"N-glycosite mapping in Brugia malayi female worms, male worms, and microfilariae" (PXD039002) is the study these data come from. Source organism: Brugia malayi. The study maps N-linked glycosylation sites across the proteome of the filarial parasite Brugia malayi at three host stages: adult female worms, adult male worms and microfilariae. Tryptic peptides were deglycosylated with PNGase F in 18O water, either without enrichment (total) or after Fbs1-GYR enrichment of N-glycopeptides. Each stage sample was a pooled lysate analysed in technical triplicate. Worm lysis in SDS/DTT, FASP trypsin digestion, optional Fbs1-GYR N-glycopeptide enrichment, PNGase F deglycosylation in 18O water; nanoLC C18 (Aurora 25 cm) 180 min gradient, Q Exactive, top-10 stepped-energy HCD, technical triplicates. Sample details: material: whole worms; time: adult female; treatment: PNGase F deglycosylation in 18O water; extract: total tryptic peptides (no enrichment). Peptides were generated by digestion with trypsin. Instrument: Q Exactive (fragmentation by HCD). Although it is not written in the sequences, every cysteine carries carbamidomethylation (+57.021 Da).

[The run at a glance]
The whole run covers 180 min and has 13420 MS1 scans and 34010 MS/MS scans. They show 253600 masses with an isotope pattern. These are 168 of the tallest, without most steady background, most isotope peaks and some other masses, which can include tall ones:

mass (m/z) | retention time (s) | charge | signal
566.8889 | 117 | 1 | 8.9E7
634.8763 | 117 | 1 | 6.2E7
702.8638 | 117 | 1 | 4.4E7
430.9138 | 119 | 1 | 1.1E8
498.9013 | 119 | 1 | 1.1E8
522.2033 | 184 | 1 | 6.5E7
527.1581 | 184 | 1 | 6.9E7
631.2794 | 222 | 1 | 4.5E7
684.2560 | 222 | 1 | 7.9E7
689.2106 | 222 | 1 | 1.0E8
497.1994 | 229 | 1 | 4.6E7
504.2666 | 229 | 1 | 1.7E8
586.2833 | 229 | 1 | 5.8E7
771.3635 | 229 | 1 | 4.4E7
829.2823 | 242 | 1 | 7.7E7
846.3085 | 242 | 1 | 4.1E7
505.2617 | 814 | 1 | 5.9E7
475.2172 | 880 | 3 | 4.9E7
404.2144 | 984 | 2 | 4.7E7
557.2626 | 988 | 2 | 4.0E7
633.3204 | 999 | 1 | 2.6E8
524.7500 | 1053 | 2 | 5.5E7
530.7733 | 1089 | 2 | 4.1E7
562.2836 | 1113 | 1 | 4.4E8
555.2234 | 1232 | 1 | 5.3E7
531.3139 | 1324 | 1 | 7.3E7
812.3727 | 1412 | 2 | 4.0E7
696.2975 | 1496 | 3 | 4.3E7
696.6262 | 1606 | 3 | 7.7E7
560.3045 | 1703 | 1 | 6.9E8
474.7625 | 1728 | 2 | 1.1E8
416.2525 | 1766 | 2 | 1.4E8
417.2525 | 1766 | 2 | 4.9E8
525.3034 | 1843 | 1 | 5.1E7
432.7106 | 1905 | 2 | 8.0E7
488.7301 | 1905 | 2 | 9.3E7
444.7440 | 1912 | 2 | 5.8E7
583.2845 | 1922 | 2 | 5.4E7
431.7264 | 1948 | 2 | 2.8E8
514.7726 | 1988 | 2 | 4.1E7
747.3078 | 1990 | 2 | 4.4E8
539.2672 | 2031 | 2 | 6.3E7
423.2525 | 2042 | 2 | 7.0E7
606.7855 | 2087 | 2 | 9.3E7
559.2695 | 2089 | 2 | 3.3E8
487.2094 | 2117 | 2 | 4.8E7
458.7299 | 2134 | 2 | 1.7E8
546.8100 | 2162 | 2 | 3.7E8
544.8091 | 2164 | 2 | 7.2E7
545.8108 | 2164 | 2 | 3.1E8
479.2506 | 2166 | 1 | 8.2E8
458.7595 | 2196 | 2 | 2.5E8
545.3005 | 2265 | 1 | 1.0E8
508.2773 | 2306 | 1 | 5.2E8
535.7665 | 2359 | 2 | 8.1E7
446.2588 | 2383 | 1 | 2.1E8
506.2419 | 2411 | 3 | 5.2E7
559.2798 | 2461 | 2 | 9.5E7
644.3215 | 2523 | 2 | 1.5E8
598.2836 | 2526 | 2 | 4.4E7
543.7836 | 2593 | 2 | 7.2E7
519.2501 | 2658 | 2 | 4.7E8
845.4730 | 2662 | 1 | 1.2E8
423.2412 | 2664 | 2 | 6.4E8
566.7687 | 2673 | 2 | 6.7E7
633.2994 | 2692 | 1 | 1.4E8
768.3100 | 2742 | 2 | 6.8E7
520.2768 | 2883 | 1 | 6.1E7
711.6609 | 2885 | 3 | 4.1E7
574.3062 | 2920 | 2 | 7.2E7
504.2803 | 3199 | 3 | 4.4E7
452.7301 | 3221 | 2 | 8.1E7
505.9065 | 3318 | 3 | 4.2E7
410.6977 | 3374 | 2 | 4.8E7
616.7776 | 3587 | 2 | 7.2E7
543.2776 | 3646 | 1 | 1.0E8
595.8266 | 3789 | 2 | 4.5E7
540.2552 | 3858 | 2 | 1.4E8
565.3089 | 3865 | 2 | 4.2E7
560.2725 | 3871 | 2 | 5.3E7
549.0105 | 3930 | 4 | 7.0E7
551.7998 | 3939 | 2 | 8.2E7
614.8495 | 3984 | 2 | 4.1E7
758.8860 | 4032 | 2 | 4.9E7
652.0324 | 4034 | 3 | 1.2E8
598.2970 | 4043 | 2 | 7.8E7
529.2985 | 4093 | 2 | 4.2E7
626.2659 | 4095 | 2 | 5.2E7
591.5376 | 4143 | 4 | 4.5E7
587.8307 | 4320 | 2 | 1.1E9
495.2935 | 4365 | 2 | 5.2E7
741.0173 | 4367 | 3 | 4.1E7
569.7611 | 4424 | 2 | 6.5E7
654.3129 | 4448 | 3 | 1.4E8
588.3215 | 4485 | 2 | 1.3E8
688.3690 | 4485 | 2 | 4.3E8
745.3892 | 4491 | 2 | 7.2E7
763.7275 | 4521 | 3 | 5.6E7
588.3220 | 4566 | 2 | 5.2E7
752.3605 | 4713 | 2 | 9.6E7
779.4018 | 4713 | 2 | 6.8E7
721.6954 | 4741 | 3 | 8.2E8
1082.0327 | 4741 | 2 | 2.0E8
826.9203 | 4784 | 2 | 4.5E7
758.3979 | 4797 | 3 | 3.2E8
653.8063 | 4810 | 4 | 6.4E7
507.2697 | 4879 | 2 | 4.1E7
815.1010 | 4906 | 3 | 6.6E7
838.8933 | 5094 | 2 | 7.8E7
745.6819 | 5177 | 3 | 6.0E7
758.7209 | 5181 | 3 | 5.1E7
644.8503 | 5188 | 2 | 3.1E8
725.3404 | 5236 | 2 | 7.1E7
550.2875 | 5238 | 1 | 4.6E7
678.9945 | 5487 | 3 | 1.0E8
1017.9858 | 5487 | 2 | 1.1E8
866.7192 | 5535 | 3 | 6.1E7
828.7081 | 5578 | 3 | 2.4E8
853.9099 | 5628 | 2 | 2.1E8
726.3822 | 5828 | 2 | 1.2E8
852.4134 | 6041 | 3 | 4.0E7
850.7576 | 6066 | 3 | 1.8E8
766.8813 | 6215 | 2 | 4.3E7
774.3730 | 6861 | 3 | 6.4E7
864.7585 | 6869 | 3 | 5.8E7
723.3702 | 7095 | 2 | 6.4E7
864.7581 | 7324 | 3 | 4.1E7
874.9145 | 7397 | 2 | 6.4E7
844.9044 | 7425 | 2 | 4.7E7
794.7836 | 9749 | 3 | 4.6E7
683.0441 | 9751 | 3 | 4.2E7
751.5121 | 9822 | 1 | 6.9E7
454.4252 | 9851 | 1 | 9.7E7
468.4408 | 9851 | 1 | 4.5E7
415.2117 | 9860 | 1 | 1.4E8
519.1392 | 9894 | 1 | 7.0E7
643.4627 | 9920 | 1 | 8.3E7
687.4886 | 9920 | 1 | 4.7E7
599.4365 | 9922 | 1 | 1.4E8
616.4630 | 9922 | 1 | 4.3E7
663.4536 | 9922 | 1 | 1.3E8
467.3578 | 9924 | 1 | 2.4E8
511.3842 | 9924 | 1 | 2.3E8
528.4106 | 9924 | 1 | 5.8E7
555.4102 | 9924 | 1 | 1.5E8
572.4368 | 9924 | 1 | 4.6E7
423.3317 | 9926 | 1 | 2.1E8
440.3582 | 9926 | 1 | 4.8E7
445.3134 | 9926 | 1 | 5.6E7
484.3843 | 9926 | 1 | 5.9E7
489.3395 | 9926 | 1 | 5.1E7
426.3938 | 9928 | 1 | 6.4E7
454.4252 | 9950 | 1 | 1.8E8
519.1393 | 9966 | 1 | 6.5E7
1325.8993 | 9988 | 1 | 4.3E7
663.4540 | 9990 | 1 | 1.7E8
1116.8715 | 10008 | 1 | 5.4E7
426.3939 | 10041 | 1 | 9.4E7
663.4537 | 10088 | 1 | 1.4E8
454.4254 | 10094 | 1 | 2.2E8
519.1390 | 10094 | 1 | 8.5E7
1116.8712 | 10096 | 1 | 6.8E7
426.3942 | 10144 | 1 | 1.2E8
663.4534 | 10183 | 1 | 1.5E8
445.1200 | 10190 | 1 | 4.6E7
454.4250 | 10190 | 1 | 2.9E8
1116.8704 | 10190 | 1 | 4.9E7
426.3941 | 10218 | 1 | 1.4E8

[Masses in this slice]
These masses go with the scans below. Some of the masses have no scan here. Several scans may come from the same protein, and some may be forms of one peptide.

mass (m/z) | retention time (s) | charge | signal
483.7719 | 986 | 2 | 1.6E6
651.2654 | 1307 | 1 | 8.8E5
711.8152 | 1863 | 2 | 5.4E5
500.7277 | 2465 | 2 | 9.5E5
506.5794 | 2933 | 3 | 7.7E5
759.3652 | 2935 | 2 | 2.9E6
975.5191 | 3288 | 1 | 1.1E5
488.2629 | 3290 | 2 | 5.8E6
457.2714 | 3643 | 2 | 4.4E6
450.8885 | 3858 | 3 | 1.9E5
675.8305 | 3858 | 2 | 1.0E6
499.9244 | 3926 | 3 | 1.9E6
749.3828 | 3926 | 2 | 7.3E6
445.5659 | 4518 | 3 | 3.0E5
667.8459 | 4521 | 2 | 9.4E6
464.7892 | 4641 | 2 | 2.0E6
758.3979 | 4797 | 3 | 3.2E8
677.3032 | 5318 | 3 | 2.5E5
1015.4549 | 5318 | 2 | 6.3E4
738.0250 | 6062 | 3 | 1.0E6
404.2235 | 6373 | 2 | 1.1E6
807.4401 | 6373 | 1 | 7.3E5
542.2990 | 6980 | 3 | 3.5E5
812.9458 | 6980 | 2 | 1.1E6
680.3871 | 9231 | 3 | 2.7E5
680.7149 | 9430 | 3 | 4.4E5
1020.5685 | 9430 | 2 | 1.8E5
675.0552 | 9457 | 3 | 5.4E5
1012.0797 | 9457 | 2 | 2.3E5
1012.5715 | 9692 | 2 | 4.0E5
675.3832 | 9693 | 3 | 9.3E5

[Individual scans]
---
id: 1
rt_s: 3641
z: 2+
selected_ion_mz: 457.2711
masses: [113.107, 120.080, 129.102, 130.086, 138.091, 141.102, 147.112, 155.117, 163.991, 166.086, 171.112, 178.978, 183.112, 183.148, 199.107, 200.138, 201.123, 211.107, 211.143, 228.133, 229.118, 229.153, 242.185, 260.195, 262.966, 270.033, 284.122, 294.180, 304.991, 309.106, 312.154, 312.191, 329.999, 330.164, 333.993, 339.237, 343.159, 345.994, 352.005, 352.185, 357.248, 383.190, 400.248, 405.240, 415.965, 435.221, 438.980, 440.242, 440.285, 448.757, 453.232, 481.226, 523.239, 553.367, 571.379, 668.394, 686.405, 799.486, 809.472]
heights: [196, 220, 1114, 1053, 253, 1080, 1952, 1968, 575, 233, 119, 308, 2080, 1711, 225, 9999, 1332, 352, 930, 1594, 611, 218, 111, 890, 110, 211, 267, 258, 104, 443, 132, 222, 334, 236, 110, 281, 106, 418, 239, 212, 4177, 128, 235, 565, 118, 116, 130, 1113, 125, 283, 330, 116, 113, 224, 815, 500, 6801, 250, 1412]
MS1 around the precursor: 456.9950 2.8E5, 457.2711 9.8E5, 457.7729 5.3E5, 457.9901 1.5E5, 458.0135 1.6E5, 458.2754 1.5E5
ID: NIDLTPLK, probability 99%
What each peak is:
200.14  a2
686.41  y6
357.25  y3
147.11  y1
183.15  internal PL-CO
228.13  b2
201.12  internal ID-CO
129.10  y1-H2O
130.09  y1-NH3
211.14  internal PL
260.20  y2
571.38  y5
229.12  internal ID
668.39  y6-H2O
211.11  b2-NH3
448.76  p-NH3++
339.24  y3-H2O
294.18  internal LTP-H2O
799.49  y7
330.16  internal DLT
400.25  y7++
199.11  internal TP
553.37  y5-H2O
312.19  internal LTP
312.15  internal DLT-H2O
440.29  y4-H2O
171.11  internal TP-CO
242.19  y2-H2O
343.16  b3

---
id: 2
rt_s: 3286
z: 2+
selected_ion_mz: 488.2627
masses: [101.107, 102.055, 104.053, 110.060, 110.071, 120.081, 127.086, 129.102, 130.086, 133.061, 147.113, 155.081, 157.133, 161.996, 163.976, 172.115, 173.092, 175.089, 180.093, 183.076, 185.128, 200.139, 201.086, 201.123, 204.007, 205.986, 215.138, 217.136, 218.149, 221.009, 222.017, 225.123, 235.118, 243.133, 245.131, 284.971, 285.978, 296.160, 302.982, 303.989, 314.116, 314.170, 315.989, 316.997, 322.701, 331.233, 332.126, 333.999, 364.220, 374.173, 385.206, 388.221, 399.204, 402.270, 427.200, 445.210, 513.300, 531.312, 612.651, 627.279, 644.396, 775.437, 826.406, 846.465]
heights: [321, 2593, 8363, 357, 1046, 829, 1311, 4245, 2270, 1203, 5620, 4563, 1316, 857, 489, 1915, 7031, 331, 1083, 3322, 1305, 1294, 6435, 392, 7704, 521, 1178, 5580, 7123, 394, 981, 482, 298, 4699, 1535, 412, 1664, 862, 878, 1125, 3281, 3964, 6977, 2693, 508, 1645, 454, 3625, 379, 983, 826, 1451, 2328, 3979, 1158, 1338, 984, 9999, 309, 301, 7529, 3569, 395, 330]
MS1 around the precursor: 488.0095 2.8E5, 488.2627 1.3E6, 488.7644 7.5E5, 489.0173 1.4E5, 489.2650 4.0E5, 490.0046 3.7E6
ID: EAMIEAIAK, probability 99%
What each peak is:
531.31  y5
104.05  imm. M
644.40  y6
218.15  y2
173.09  a2
201.09  b2
147.11  y1
217.14  internal MI-CO
243.13  internal IE
129.10  y1-H2O
402.27  y4
314.17  internal IEA
775.44  y7
183.08  b2-H2O
314.12  b3-H2O
102.06  a1
130.09  y1-NH3
331.23  y3
245.13  internal MI
388.22  y7++
445.21  b4
157.13  internal AI-CO
185.13  internal AI
200.14  y2-H2O
215.14  internal IE-CO
427.20  b4-H2O
513.30  y5-H2O
374.17  internal MIE
296.16  internal IEA-H2O
385.21  internal EAIA
322.70  y6++
225.12  internal IE-H2O
332.13  b3
201.12  y2-NH3
846.47  y8
101.11  imm. K
627.28  b6-H2O

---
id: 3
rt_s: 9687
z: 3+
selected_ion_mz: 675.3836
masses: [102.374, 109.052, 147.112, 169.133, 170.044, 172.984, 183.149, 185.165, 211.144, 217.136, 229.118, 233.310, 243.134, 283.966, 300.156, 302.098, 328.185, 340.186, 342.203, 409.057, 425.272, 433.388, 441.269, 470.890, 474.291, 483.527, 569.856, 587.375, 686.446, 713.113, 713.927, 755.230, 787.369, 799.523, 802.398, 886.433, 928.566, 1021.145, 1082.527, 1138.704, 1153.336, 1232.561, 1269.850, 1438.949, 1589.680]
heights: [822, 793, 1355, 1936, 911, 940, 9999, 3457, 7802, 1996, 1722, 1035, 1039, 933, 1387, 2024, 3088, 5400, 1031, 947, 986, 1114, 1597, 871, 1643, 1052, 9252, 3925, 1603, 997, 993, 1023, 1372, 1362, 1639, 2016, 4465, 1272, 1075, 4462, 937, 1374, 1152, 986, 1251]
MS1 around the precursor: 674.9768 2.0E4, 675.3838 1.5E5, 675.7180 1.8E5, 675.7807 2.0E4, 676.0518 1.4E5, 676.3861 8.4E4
ID: LMQN[Deamidated]GELVPLEIVLDLVK, probability 85%
What each peak is:
569.86  y10++
340.19  internal PLE
928.57  y8
1138.70  y10
587.38  y5
328.19  internal VLD
302.10  internal N[Deamidated]GE
886.43  b8
217.14  a2
474.29  y4
686.45  y6
441.27  internal IVLD
300.16  internal GEL
787.37  b7
799.52  y7
147.11  y1
342.20  internal ELV

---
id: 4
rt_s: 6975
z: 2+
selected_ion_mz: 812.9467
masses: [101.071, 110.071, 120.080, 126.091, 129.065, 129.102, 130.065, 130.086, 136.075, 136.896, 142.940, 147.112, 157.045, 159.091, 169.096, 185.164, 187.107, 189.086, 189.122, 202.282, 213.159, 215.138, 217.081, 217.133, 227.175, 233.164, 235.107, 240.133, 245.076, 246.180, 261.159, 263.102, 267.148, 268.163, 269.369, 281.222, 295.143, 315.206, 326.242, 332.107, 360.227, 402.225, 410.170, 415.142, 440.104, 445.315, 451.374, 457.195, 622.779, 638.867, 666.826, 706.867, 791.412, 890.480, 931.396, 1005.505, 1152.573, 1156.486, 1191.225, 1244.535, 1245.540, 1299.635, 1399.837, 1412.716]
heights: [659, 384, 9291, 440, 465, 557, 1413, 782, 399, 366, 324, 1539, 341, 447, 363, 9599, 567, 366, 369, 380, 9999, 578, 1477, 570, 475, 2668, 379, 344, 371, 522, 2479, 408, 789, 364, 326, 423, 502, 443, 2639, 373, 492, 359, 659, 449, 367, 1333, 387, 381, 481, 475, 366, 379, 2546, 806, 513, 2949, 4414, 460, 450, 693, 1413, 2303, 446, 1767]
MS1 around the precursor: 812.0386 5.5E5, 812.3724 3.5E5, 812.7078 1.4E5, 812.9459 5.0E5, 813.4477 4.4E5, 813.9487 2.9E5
ID: LVLFFDVSEDTLVK, probability 99%
What each peak is:
213.16  b2
185.16  a2
120.08  imm. F
1152.57  y10
1005.51  y9
233.16  internal LF-CO
326.24  b3
791.41  y7
261.16  internal LF
1299.64  y11
1412.72  y12
147.11  y1
217.08  internal SE
890.48  y8
267.15  internal FF-CO
130.09  y1-NH3
410.17  internal FFD
215.14  internal TL
187.11  internal VS
129.10  y1-H2O
246.18  y2
295.14  internal FF
360.23  internal VLF
263.10  internal FD
235.11  internal FD-CO
706.87  y12++
332.11  internal SED
245.08  internal ED
189.09  internal SE-CO
169.10  internal VS-H2O

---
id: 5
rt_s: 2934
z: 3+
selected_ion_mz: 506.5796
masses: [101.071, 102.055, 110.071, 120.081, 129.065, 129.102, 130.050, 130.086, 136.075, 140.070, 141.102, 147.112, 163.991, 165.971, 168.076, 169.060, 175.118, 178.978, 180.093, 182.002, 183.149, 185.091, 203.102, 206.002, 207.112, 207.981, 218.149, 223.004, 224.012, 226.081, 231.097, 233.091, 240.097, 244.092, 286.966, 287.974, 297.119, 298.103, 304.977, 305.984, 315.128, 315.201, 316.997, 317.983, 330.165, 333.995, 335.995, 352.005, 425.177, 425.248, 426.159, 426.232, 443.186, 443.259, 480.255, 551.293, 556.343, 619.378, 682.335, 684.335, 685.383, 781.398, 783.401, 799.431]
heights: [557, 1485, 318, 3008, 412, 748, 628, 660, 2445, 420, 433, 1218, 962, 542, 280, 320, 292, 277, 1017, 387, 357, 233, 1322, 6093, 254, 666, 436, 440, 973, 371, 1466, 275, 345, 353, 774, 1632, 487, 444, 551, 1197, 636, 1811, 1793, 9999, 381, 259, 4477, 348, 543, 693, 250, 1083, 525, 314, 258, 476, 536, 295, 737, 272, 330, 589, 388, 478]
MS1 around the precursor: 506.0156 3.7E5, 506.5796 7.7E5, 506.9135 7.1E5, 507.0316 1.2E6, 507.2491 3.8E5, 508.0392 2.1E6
ID: QGEQFENEIQPAK, probability 99%
What each peak is:
120.08  imm. F
315.20  y3
102.06  imm. E
147.11  y1
426.23  y4-NH3
129.10  y1-H2O
425.25  y4-H2O
130.09  y1-NH3
315.13  b3
101.07  a1
425.18  b4-H2O
556.34  y5
443.19  b4
297.12  b3-H2O
799.43  y7
298.10  b3-NH3
218.15  y2
685.38  y6
169.06  b2-NH3
443.26  y4
168.08  b2-H2O
426.16  b4-NH3

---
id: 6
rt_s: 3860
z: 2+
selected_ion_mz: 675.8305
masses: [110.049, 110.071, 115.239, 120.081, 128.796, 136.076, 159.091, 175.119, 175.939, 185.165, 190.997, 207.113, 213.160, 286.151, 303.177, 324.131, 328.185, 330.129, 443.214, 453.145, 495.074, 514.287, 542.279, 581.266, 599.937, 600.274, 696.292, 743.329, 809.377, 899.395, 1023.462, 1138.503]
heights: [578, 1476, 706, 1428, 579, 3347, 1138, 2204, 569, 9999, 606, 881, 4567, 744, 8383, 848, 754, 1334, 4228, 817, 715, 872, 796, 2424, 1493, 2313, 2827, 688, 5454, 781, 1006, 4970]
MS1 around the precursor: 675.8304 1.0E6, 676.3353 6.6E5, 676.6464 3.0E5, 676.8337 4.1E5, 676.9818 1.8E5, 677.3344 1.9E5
ID: LVDDVIDYDQR, probability 99%
What each peak is:
185.17  a2
303.18  y2
809.38  y6
1138.50  y9
213.16  b2
443.21  b4
136.08  imm. Y
696.29  y5
581.27  y4
175.12  y1
330.13  internal VDD
1023.46  y8
514.29  a5
542.28  b5
328.19  b3
286.15  y2-NH3

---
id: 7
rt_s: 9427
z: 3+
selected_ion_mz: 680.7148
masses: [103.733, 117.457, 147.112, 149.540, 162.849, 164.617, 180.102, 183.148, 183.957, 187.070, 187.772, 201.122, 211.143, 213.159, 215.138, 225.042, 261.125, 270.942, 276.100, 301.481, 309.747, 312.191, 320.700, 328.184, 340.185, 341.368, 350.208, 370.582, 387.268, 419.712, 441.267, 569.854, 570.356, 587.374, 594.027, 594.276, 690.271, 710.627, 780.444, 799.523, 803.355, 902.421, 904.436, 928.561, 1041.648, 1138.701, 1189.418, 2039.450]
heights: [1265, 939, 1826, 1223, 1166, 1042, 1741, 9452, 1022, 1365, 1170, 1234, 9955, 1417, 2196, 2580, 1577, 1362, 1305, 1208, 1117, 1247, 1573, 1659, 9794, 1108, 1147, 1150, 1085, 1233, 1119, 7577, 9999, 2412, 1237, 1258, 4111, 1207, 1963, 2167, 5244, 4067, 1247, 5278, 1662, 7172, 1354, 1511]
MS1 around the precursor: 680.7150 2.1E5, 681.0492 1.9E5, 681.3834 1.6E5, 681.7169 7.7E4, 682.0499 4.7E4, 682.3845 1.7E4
Compared with scan 3, this peptide measures about 15.99 Da heavier. Recurring here: scan 3's y1, y5, y7, y8, y10 and y10++. Shifted by that mass: that scan's b7 to 803.36, b8 to 902.42.
ID: LM[Oxidation]QN[Deamidated]GELVPLEIVLDLVK, probability 95%
What each peak is:
570.36  y10++ 13C
211.14  internal PL
340.19  internal PLE
183.15  internal PL-CO
569.85  y10++
1138.70  y10
928.56  y8
803.36  b7
690.27  b6
902.42  b8
587.37  y5
799.52  y7
147.11  y1
1041.65  y9
328.18  internal VLD
261.13  b2
213.16  internal LV
187.07  internal GE
276.10  internal M[Oxidation]Q
441.27  internal IVLD

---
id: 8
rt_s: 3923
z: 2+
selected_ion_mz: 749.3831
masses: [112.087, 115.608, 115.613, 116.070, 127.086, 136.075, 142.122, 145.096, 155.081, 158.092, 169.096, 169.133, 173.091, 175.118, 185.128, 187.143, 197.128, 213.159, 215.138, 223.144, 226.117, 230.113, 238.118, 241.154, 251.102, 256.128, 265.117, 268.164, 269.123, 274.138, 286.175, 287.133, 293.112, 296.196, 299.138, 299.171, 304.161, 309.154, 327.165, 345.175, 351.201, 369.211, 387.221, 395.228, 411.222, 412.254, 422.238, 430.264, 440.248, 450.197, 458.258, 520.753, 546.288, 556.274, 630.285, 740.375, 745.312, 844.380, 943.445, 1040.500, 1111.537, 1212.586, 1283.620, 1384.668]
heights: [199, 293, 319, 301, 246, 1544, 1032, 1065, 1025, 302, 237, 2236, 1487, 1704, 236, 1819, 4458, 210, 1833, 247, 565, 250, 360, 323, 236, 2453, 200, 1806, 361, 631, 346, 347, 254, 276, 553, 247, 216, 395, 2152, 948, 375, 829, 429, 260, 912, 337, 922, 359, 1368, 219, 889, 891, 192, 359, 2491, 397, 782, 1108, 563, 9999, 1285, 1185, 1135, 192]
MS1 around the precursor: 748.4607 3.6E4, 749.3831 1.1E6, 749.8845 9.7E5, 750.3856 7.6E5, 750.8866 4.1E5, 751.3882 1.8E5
ID: ITATAPVVDYYER, probability 99%
What each peak is:
1040.50  y8
197.13  b2-H2O
630.29  y4
256.13  internal TAT-H2O
215.14  b2
187.14  a2
268.16  b3-H2O
175.12  y1
136.08  imm. Y
173.09  internal TA
440.25  b5-H2O
1111.54  y9
1212.59  y10
1283.62  y11
844.38  y6
145.10  internal TA-CO
155.08  internal TA-H2O
345.18  internal TATA
411.22  internal PVVD
520.75  y8++
458.26  b5
369.21  b4-H2O
745.31  y5
274.14  internal TAT
943.45  y7
387.22  b4
740.38  p-H2O++
556.27  y9++
430.26  a5
287.13  y2-NH3
286.18  b3
158.09  y1-NH3
296.20  internal PVV
293.11  internal YE
169.10  internal AP
450.20  y3-NH3
304.16  y2
265.12  internal YE-CO
112.09  imm. R-NH3
1384.67  y12

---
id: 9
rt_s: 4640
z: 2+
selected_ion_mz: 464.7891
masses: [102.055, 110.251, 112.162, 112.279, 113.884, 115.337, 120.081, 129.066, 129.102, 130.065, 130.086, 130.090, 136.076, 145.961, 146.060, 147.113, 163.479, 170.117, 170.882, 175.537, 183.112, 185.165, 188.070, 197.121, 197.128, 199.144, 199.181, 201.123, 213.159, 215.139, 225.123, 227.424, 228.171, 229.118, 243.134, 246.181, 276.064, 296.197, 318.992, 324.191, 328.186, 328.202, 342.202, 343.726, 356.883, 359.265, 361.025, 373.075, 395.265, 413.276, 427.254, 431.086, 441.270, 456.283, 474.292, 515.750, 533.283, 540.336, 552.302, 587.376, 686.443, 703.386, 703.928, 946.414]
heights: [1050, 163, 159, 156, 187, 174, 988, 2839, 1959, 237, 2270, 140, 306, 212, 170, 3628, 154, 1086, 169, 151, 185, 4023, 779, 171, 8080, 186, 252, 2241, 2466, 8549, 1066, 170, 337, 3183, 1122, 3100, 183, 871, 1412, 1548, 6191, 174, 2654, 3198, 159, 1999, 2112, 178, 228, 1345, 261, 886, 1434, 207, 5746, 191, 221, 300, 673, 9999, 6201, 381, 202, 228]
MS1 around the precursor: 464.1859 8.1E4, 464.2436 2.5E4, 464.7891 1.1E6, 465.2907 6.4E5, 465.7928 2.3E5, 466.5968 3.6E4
Compared with scan 3, this peptide measures about 1095.57 Da lighter. Recurring here: scan 3's y1, y4, y5 and y6.
ID: EIVLDLVK, probability 99%
What each peak is:
587.38  y5
215.14  a2
686.44  y6
328.19  internal VLD
474.29  y4
185.17  internal IV-CO
147.11  y1
343.73  y6++
229.12  internal LD
246.18  y2
342.20  b3
213.16  internal IV
130.09  y1-NH3
201.12  internal LD-CO
359.27  y3
129.10  y1-H2O
324.19  b3-H2O
441.27  internal IVLD
243.13  b2
225.12  b2-H2O
102.06  a1
552.30  b5-H2O
228.17  y2-H2O
456.28  y4-H2O

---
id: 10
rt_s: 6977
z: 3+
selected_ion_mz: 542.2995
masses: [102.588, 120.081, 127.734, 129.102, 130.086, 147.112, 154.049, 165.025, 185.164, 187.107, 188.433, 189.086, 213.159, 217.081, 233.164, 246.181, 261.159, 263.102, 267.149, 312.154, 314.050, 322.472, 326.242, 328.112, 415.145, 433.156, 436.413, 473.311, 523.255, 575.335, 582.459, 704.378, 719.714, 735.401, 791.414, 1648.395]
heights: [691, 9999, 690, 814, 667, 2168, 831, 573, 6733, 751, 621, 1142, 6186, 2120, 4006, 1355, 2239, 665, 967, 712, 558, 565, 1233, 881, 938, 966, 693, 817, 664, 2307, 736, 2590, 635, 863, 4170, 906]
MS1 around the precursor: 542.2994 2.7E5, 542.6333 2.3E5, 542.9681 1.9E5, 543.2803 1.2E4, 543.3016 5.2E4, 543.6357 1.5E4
The same neutral mass as scan 4, at another charge and at about the same time. The peaks in common include that scan's b2, b3, y1, y2 and y7.
ID: LVLFFDVSEDTLVK, probability 99%
What each peak is:
120.08  imm. F
185.16  a2
213.16  b2
791.41  y7
233.16  internal LF-CO
704.38  y6
575.34  y5
261.16  internal LF
147.11  y1
217.08  internal SE
246.18  y2
326.24  b3
189.09  internal SE-CO
433.16  internal SEDT
735.40  b6
473.31  b4
129.10  y1-H2O
187.11  internal VS
130.09  y1-NH3
263.10  internal FD
523.26  internal LFFD

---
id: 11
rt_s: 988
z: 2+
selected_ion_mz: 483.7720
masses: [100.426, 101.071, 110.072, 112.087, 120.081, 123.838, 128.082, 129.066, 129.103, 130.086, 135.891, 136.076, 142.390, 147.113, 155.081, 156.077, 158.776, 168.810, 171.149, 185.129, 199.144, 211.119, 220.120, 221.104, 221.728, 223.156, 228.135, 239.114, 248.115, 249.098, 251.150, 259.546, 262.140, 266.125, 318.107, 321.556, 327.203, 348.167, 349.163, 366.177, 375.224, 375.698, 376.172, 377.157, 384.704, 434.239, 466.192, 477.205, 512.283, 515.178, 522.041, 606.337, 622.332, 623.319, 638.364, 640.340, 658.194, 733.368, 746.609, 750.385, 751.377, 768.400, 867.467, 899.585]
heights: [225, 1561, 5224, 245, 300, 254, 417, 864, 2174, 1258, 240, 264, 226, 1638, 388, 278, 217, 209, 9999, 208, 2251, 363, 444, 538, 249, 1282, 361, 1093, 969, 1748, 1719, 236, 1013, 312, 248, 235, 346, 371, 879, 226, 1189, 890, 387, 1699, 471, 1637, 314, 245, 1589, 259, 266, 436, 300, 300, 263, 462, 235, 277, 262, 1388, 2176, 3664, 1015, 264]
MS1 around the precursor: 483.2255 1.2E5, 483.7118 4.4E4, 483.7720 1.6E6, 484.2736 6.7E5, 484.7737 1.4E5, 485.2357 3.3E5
ID: VVQQHLDK, probability 99%
What each peak is:
171.15  a2
110.07  imm. H
768.40  y6
199.14  b2
751.38  y6-NH3
129.10  y1-H2O
251.15  internal HL
147.11  y1
434.24  y7++
512.28  y4
101.07  imm. Q
750.39  y6-H2O
223.16  internal HL-CO
130.09  y1-NH3
375.22  y3
867.47  y7
262.14  y2
375.70  y6-H2O++
384.70  y6++
640.34  y5
228.14  internal VQ
327.20  b3
266.13  internal QH
622.33  y5-H2O
623.32  y5-NH3
366.18  internal HLD

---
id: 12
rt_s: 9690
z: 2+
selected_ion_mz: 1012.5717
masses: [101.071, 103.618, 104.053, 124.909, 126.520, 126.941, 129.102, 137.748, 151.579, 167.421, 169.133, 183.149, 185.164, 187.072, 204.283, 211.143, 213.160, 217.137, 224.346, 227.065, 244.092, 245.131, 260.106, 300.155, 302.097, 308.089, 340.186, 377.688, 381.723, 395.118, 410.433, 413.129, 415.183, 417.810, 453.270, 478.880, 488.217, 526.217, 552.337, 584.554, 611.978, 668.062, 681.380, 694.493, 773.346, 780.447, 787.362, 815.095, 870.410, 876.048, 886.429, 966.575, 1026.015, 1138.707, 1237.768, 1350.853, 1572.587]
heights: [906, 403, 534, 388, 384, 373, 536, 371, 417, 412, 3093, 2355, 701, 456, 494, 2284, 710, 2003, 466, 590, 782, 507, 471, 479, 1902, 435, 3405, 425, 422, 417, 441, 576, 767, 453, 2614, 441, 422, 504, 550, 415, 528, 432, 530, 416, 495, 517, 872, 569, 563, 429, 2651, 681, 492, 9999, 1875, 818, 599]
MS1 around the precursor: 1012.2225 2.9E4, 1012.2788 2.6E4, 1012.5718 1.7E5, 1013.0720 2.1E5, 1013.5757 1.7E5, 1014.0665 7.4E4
The same neutral mass as scan 3, in a different charge state and at about the same time. The peaks in common include that scan's b7, b8 and y10.
ID: LMQN[Deamidated]GELVPLEIVLDLVK, probability 85%
What each peak is:
1138.71  y10
340.19  internal PLE
886.43  b8
453.27  internal PLEI
217.14  a2
302.10  internal N[Deamidated]GE
1237.77  y11
101.07  imm. Q
787.36  b7
1350.85  y12
415.18  internal N[Deamidated]GEL
552.34  internal PLEIV
129.10  y1-H2O
104.05  imm. M
245.13  b2
300.16  internal GEL
488.22  b4

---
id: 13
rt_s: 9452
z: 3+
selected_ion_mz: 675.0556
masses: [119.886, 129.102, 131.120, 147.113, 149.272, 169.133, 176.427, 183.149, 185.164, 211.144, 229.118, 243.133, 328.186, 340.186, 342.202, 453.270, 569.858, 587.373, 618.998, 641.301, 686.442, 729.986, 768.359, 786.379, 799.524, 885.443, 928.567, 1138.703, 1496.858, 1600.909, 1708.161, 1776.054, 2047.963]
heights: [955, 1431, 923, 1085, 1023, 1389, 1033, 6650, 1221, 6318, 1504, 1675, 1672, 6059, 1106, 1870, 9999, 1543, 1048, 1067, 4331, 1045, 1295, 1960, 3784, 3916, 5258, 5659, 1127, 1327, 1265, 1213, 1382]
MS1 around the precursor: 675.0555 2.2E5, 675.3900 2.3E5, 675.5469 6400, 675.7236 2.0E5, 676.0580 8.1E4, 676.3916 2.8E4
Relative to scan 12, this peptide measures about 0.98 Da lighter. Recurring here: that scan's y10. Moved by the same mass: scan 12's b7 to 786.38, b8 to 885.44.
ID: LMQNGELVPLEIVLDLVK, probability 90%
What each peak is:
569.86  y10++
183.15  internal PL-CO
211.14  internal PL
340.19  internal PLE
1138.70  y10
928.57  y8
686.44  y6
885.44  b8
799.52  y7
786.38  b7
453.27  internal PLEI
243.13  internal EL
328.19  internal VLD
587.37  y5
229.12  internal LD
129.10  y1-H2O
342.20  internal ELV
147.11  y1

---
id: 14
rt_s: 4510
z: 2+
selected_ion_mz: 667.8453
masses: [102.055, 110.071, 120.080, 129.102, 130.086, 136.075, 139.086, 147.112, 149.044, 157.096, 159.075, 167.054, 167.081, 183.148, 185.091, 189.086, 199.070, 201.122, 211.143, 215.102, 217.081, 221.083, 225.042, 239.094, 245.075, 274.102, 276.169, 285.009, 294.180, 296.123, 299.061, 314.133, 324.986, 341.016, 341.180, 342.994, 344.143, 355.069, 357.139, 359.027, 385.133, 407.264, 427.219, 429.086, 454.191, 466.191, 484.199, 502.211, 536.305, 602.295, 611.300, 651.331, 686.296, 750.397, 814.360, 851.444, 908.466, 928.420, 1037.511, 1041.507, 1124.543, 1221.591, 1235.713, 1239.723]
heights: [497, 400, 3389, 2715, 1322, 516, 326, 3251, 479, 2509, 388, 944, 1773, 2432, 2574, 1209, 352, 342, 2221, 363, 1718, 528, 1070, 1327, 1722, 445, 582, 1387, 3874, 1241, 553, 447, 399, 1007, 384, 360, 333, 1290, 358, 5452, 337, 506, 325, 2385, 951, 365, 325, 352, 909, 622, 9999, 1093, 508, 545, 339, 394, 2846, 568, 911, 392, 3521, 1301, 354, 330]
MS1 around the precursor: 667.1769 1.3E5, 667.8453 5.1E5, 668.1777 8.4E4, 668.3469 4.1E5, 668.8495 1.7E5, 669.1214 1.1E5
ID: IPSEGTVDEIFK, probability 99%
What each peak is:
611.30  y11++
294.18  y2
1124.54  y10
120.08  imm. F
147.11  y1
908.47  y8
129.10  y1-H2O
185.09  internal PS
157.10  internal PS-CO
183.15  a2
211.14  b2
167.08  internal PS-H2O
245.08  internal DE
217.08  internal SE
130.09  y1-NH3
1221.59  y11
296.12  internal PSE-H2O
189.09  internal SE-CO
651.33  y5
1037.51  y9
536.31  y4
602.30  y11-H2O++
276.17  y2-H2O
928.42  b9
750.40  y6
407.26  y3
102.06  imm. E
314.13  internal PSE
274.10  internal SEG
851.44  y7
1041.51  b10
159.08  internal GT
215.10  internal VD
199.07  internal SE-H2O
201.12  internal TV
344.14  internal VDE
427.22  b4

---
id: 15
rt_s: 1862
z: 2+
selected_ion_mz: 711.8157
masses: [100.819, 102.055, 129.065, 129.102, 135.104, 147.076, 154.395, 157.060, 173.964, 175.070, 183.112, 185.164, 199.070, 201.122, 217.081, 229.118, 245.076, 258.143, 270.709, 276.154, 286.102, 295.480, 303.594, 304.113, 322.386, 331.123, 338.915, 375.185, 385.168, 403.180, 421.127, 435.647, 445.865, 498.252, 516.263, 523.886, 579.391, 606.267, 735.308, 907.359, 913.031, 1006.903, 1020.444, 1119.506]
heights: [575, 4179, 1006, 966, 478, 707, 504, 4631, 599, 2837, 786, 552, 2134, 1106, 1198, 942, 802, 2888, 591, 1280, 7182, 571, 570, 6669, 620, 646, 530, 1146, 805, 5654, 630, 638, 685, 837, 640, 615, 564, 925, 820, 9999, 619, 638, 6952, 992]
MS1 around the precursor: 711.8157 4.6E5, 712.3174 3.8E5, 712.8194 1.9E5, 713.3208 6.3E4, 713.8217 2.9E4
ID: SSEVIGDETNDEK, probability 99%
What each peak is:
907.36  y8
286.10  b3-H2O
1020.44  y9
304.11  b3
403.18  b4
157.06  b2-H2O
102.06  imm. E
258.14  y2-H2O
175.07  b2
199.07  internal SE-H2O
276.15  y2
217.08  internal SE
375.19  a4
201.12  internal EV-CO
1119.51  y10
129.10  y1-H2O
229.12  internal EV
606.27  y5
498.25  b5-H2O
735.31  y6
385.17  b4-H2O
245.08  internal DE
147.08  a2
331.12  internal TND
516.26  b5

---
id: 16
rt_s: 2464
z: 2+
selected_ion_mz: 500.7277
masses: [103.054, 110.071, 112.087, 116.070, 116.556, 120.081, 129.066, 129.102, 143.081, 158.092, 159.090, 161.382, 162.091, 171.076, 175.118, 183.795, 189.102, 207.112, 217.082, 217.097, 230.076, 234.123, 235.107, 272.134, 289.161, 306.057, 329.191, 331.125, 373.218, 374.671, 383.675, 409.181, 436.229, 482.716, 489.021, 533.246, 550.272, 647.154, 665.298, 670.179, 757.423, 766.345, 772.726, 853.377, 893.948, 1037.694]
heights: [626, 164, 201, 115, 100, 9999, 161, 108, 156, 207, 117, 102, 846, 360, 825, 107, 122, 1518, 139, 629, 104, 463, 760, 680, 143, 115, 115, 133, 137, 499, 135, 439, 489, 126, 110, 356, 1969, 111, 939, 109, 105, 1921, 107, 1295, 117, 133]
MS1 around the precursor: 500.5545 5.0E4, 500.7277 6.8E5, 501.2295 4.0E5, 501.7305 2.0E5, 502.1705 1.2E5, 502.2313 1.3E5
ID: FSTDNFNR, probability 99%
What each peak is:
120.08  imm. F
550.27  y4
766.35  y6
207.11  a2
853.38  y7
665.30  y5
175.12  y1
235.11  b2
272.13  y2-NH3
217.10  b2-H2O
374.67  y6-H2O++
436.23  y3
533.25  y4-NH3
158.09  y1-NH3
112.09  imm. R-NH3
289.16  y2
217.08  internal TD
383.68  y6++
331.13  internal TDN
230.08  internal DN

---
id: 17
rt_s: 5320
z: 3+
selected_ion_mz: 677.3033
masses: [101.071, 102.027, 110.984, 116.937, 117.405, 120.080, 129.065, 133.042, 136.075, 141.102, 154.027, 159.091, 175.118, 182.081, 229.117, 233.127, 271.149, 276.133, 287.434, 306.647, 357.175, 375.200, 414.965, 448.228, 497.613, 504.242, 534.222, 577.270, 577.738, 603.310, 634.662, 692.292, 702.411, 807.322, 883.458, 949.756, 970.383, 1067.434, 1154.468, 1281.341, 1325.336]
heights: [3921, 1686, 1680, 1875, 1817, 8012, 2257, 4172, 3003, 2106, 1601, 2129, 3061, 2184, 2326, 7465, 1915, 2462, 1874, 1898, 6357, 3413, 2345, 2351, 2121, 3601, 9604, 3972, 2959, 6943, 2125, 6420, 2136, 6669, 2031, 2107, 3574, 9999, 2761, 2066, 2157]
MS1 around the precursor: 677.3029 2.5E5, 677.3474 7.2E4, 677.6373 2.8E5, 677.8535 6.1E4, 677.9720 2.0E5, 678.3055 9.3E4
ID: VEQFVICSPYDDESWR, probability 99%
What each peak is:
1067.43  y8
534.22  y8++
120.08  imm. F
603.31  b5
807.32  y6
692.29  y5
357.18  b3
133.04  imm. C(cam)
577.27  y4
101.07  imm. Q
504.24  b4
970.38  y7
375.20  internal QFV
175.12  y1
136.08  imm. Y
577.74  y9++
1154.47  y9
276.13  internal QF
448.23  y3
229.12  b2
159.09  imm. W

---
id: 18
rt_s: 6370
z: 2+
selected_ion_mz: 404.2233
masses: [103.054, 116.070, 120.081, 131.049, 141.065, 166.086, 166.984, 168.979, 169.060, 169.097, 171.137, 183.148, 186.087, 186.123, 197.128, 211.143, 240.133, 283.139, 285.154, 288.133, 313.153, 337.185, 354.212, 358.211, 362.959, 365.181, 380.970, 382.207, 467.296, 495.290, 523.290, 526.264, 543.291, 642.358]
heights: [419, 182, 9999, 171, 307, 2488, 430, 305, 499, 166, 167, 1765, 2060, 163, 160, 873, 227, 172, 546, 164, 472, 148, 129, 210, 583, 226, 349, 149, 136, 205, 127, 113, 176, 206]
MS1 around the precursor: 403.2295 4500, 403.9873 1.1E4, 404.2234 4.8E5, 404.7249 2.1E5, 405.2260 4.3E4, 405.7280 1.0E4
ID: ANVPIFF, probability 95%
What each peak is:
120.08  imm. F
166.09  y1
186.09  b2
183.15  internal PI-CO
211.14  internal PI
285.15  b3
169.06  b2-NH3
313.15  y2
365.18  b4-NH3
358.21  internal PIF
642.36  b6
495.29  b5
197.13  internal VP
382.21  b4
467.30  a5
354.21  a4
523.29  y4

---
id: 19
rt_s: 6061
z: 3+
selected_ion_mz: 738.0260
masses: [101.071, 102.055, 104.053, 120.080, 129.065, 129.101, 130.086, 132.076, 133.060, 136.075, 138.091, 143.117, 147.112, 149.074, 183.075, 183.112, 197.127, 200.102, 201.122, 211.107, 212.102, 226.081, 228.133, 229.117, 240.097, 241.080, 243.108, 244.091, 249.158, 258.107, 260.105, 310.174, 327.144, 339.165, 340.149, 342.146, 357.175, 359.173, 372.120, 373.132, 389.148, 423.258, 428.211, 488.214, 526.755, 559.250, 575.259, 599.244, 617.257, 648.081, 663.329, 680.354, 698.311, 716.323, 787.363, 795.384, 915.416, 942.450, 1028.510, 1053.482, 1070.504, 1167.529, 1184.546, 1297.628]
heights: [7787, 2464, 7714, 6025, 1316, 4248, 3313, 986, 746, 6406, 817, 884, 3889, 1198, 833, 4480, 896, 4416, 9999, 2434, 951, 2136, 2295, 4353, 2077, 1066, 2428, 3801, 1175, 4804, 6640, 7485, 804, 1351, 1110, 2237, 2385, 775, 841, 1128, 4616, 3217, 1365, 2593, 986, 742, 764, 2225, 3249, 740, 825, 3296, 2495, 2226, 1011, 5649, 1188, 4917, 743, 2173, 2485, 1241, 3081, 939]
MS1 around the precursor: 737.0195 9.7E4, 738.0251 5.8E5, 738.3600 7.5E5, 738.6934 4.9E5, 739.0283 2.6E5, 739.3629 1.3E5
ID: EVMQEVAQLNQFDQELYK, probability 99%
What each peak is:
201.12  a2
101.07  imm. Q
104.05  imm. M
310.17  y2
260.11  internal MQ
136.08  imm. Y
120.08  imm. F
795.38  y6
942.45  y7
258.11  internal QE
389.15  internal MQE
200.10  internal AQ
229.12  b2
129.10  y1-H2O
147.11  y1
244.09  internal DQ
130.09  y1-NH3
680.35  y5
617.26  b5
423.26  y3
1184.55  y9
488.21  b4
698.31  b6-H2O
1070.50  y8
102.06  a1
211.11  b2-H2O
243.11  internal NQ
357.18  internal QEV
228.13  internal LN
342.15  b3-H2O
716.32  b6
599.24  b5-H2O
1053.48  y8-NH3
240.10  internal QE-H2O
428.21  internal QEVA
339.17  internal QEV-H2O
1167.53  y9-NH3
915.42  b8
373.13  internal DQE
787.36  b7
526.76  y8-H2O++
1297.63  y10
663.33  y5-NH3
359.17  internal VMQ
1028.51  b9

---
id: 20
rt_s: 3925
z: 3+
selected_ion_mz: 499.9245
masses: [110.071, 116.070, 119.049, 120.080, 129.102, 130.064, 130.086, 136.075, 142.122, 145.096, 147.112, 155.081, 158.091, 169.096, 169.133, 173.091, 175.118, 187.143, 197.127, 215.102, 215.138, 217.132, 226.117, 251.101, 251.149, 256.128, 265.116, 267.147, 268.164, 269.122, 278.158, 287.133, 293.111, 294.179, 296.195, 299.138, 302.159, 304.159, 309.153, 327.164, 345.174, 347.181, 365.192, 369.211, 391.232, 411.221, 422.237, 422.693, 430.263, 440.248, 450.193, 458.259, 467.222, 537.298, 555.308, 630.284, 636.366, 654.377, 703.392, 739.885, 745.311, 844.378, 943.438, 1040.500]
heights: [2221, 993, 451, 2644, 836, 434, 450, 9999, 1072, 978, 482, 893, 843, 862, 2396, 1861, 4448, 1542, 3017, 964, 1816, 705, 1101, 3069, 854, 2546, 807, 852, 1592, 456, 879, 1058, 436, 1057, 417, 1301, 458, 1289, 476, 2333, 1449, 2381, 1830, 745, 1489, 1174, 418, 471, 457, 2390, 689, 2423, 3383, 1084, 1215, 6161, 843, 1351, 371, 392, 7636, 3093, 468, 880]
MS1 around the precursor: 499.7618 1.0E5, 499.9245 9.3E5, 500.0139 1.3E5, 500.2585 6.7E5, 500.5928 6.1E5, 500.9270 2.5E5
Same neutral mass as scan 8, at another charge and at about the same time. Recurring here: scan 8's b5, y1, y2, y4, y5, y6, y7 and y8.
ID: ITATAPVVDYYER, probability 99%
What each peak is:
136.08  imm. Y
745.31  y5
630.28  y4
175.12  y1
467.22  y3
844.38  y6
197.13  b2-H2O
458.26  b5
440.25  b5-H2O
173.09  internal TA
215.14  b2
268.16  b3-H2O
187.14  a2
345.17  internal TATA
654.38  b7
304.16  y2
555.31  b6
411.22  internal PVVD
537.30  b6-H2O
287.13  y2-NH3
145.10  internal TA-CO
215.10  internal VD
155.08  internal TA-H2O
1040.50  y8
169.10  internal AP
158.09  y1-NH3
636.37  b7-H2O
265.12  internal YE-CO
369.21  b4-H2O
450.19  y3-NH3
422.69  y6++
943.44  y7
430.26  a5
293.11  internal YE
296.20  internal PVV

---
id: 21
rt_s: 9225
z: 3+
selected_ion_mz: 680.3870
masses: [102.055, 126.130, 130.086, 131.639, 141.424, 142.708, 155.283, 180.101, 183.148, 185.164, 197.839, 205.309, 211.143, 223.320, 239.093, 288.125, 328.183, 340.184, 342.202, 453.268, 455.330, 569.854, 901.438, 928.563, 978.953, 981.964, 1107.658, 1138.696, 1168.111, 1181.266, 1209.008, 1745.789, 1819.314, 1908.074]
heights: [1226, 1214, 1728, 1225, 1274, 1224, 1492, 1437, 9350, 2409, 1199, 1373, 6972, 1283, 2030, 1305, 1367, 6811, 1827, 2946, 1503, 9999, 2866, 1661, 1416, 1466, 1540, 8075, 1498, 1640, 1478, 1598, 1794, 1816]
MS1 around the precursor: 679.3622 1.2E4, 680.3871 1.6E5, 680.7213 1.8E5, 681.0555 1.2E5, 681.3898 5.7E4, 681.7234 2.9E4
Against scan 7, the neutral mass is about 0.98 Da lighter. The peaks in common include that scan's y8, y10 and y10++. Moved by the same mass: that scan's b8 to 901.44.
ID: LM[Oxidation]QNGELVPLEIVLDLVK, probability 60%
What each peak is:
569.85  y10++
1138.70  y10
340.18  internal PLE
453.27  internal PLEI
901.44  b8
342.20  internal ELV
1908.07  y17-H2O
130.09  y1-NH3
928.56  y8
102.06  imm. E

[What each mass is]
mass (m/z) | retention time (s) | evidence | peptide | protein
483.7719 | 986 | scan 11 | VVQQHLDK | Adenylate kinase isoenzyme 1 (A0A0H5S4P3)
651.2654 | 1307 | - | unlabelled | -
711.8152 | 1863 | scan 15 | SSEVIGDETNDEK | bma-sars-1
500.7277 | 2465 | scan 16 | FSTDNFNR | bma-sars-1
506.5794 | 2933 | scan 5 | QGEQFENEIQPAK | Adenylate kinase isoenzyme 1 (A0A0H5S4P3)
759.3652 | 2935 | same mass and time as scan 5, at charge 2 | QGEQFENEIQPAK | Adenylate kinase isoenzyme 1 (A0A0H5S4P3)
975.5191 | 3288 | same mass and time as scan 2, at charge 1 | EAMIEAIAK | Adenylate kinase isoenzyme 1 (A0A0H5S4P3)
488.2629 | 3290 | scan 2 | EAMIEAIAK | Adenylate kinase isoenzyme 1 (A0A0H5S4P3)
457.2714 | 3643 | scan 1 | NIDLTPLK | Adenylate kinase isoenzyme 1 (A0A0H5S4P3)
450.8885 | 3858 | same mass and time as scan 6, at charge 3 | LVDDVIDYDQR | bma-sars-1
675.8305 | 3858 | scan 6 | LVDDVIDYDQR | bma-sars-1
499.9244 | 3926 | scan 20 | ITATAPVVDYYER | Adenylate kinase isoenzyme 1 (A0A0H5S4P3)
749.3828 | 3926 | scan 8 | ITATAPVVDYYER | Adenylate kinase isoenzyme 1 (A0A0H5S4P3)
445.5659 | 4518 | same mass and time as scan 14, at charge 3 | IPSEGTVDEIFK | Adenylate kinase isoenzyme 1 (A0A0H5S4P3)
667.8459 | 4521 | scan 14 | IPSEGTVDEIFK | Adenylate kinase isoenzyme 1 (A0A0H5S4P3)
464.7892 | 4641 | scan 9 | EIVLDLVK | Adenylate kinase isoenzyme 1 (A0A0H5S4P3)
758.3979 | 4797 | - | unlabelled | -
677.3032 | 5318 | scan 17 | VEQFVICSPYDDESWR | bma-sars-1
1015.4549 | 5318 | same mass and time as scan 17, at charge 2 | VEQFVICSPYDDESWR | bma-sars-1
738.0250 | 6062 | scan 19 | EVMQEVAQLNQFDQELYK | bma-sars-1
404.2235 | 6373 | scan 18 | ANVPIFF | Adenylate kinase isoenzyme 1 (A0A0H5S4P3)
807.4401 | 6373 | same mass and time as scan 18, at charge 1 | ANVPIFF | Adenylate kinase isoenzyme 1 (A0A0H5S4P3)
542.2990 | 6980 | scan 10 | LVLFFDVSEDTLVK | Adenylate kinase isoenzyme 1 (A0A0H5S4P3)
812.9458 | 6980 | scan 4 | LVLFFDVSEDTLVK | Adenylate kinase isoenzyme 1 (A0A0H5S4P3)
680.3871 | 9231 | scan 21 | LM[Oxidation]QNGELVPLEIVLDLVK (uncertain) | Adenylate kinase isoenzyme 1 (A0A0H5S4P3), if the peptide is right
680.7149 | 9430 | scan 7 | LM[Oxidation]QN[Deamidated]GELVPLEIVLDLVK | Adenylate kinase isoenzyme 1 (A0A0H5S4P3)
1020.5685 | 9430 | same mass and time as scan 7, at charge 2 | LM[Oxidation]QN[Deamidated]GELVPLEIVLDLVK | Adenylate kinase isoenzyme 1 (A0A0H5S4P3)
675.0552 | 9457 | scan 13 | LMQNGELVPLEIVLDLVK | Adenylate kinase isoenzyme 1 (A0A0H5S4P3)
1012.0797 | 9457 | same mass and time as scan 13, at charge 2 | LMQNGELVPLEIVLDLVK | Adenylate kinase isoenzyme 1 (A0A0H5S4P3)
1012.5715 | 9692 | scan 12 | LMQN[Deamidated]GELVPLEIVLDLVK | Adenylate kinase isoenzyme 1 (A0A0H5S4P3)
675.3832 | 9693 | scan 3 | LMQN[Deamidated]GELVPLEIVLDLVK | Adenylate kinase isoenzyme 1 (A0A0H5S4P3)

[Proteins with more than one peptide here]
- Scans 1, 2, 3, 4, 5, 7, 8, 9, 10, 11, 12, 13, 14, 18 and 20: 10 peptides of Adenylate kinase isoenzyme 1 (Bm14014, A0A0H5S4P3). These scans cover residues 8-15, 17-23, 71-97, 113-139, 166-178 and 185-204 of its 207 residues. Scan 21 may belong here too.
- Scans 6, 15, 16, 17 and 19: 5 peptides of serine--tRNA ligase (bma-sars-1, A0A0K0J7L3). These scans cover residues 32-42, 48-55, 232-249, 254-266 and 324-339 of its 484 residues.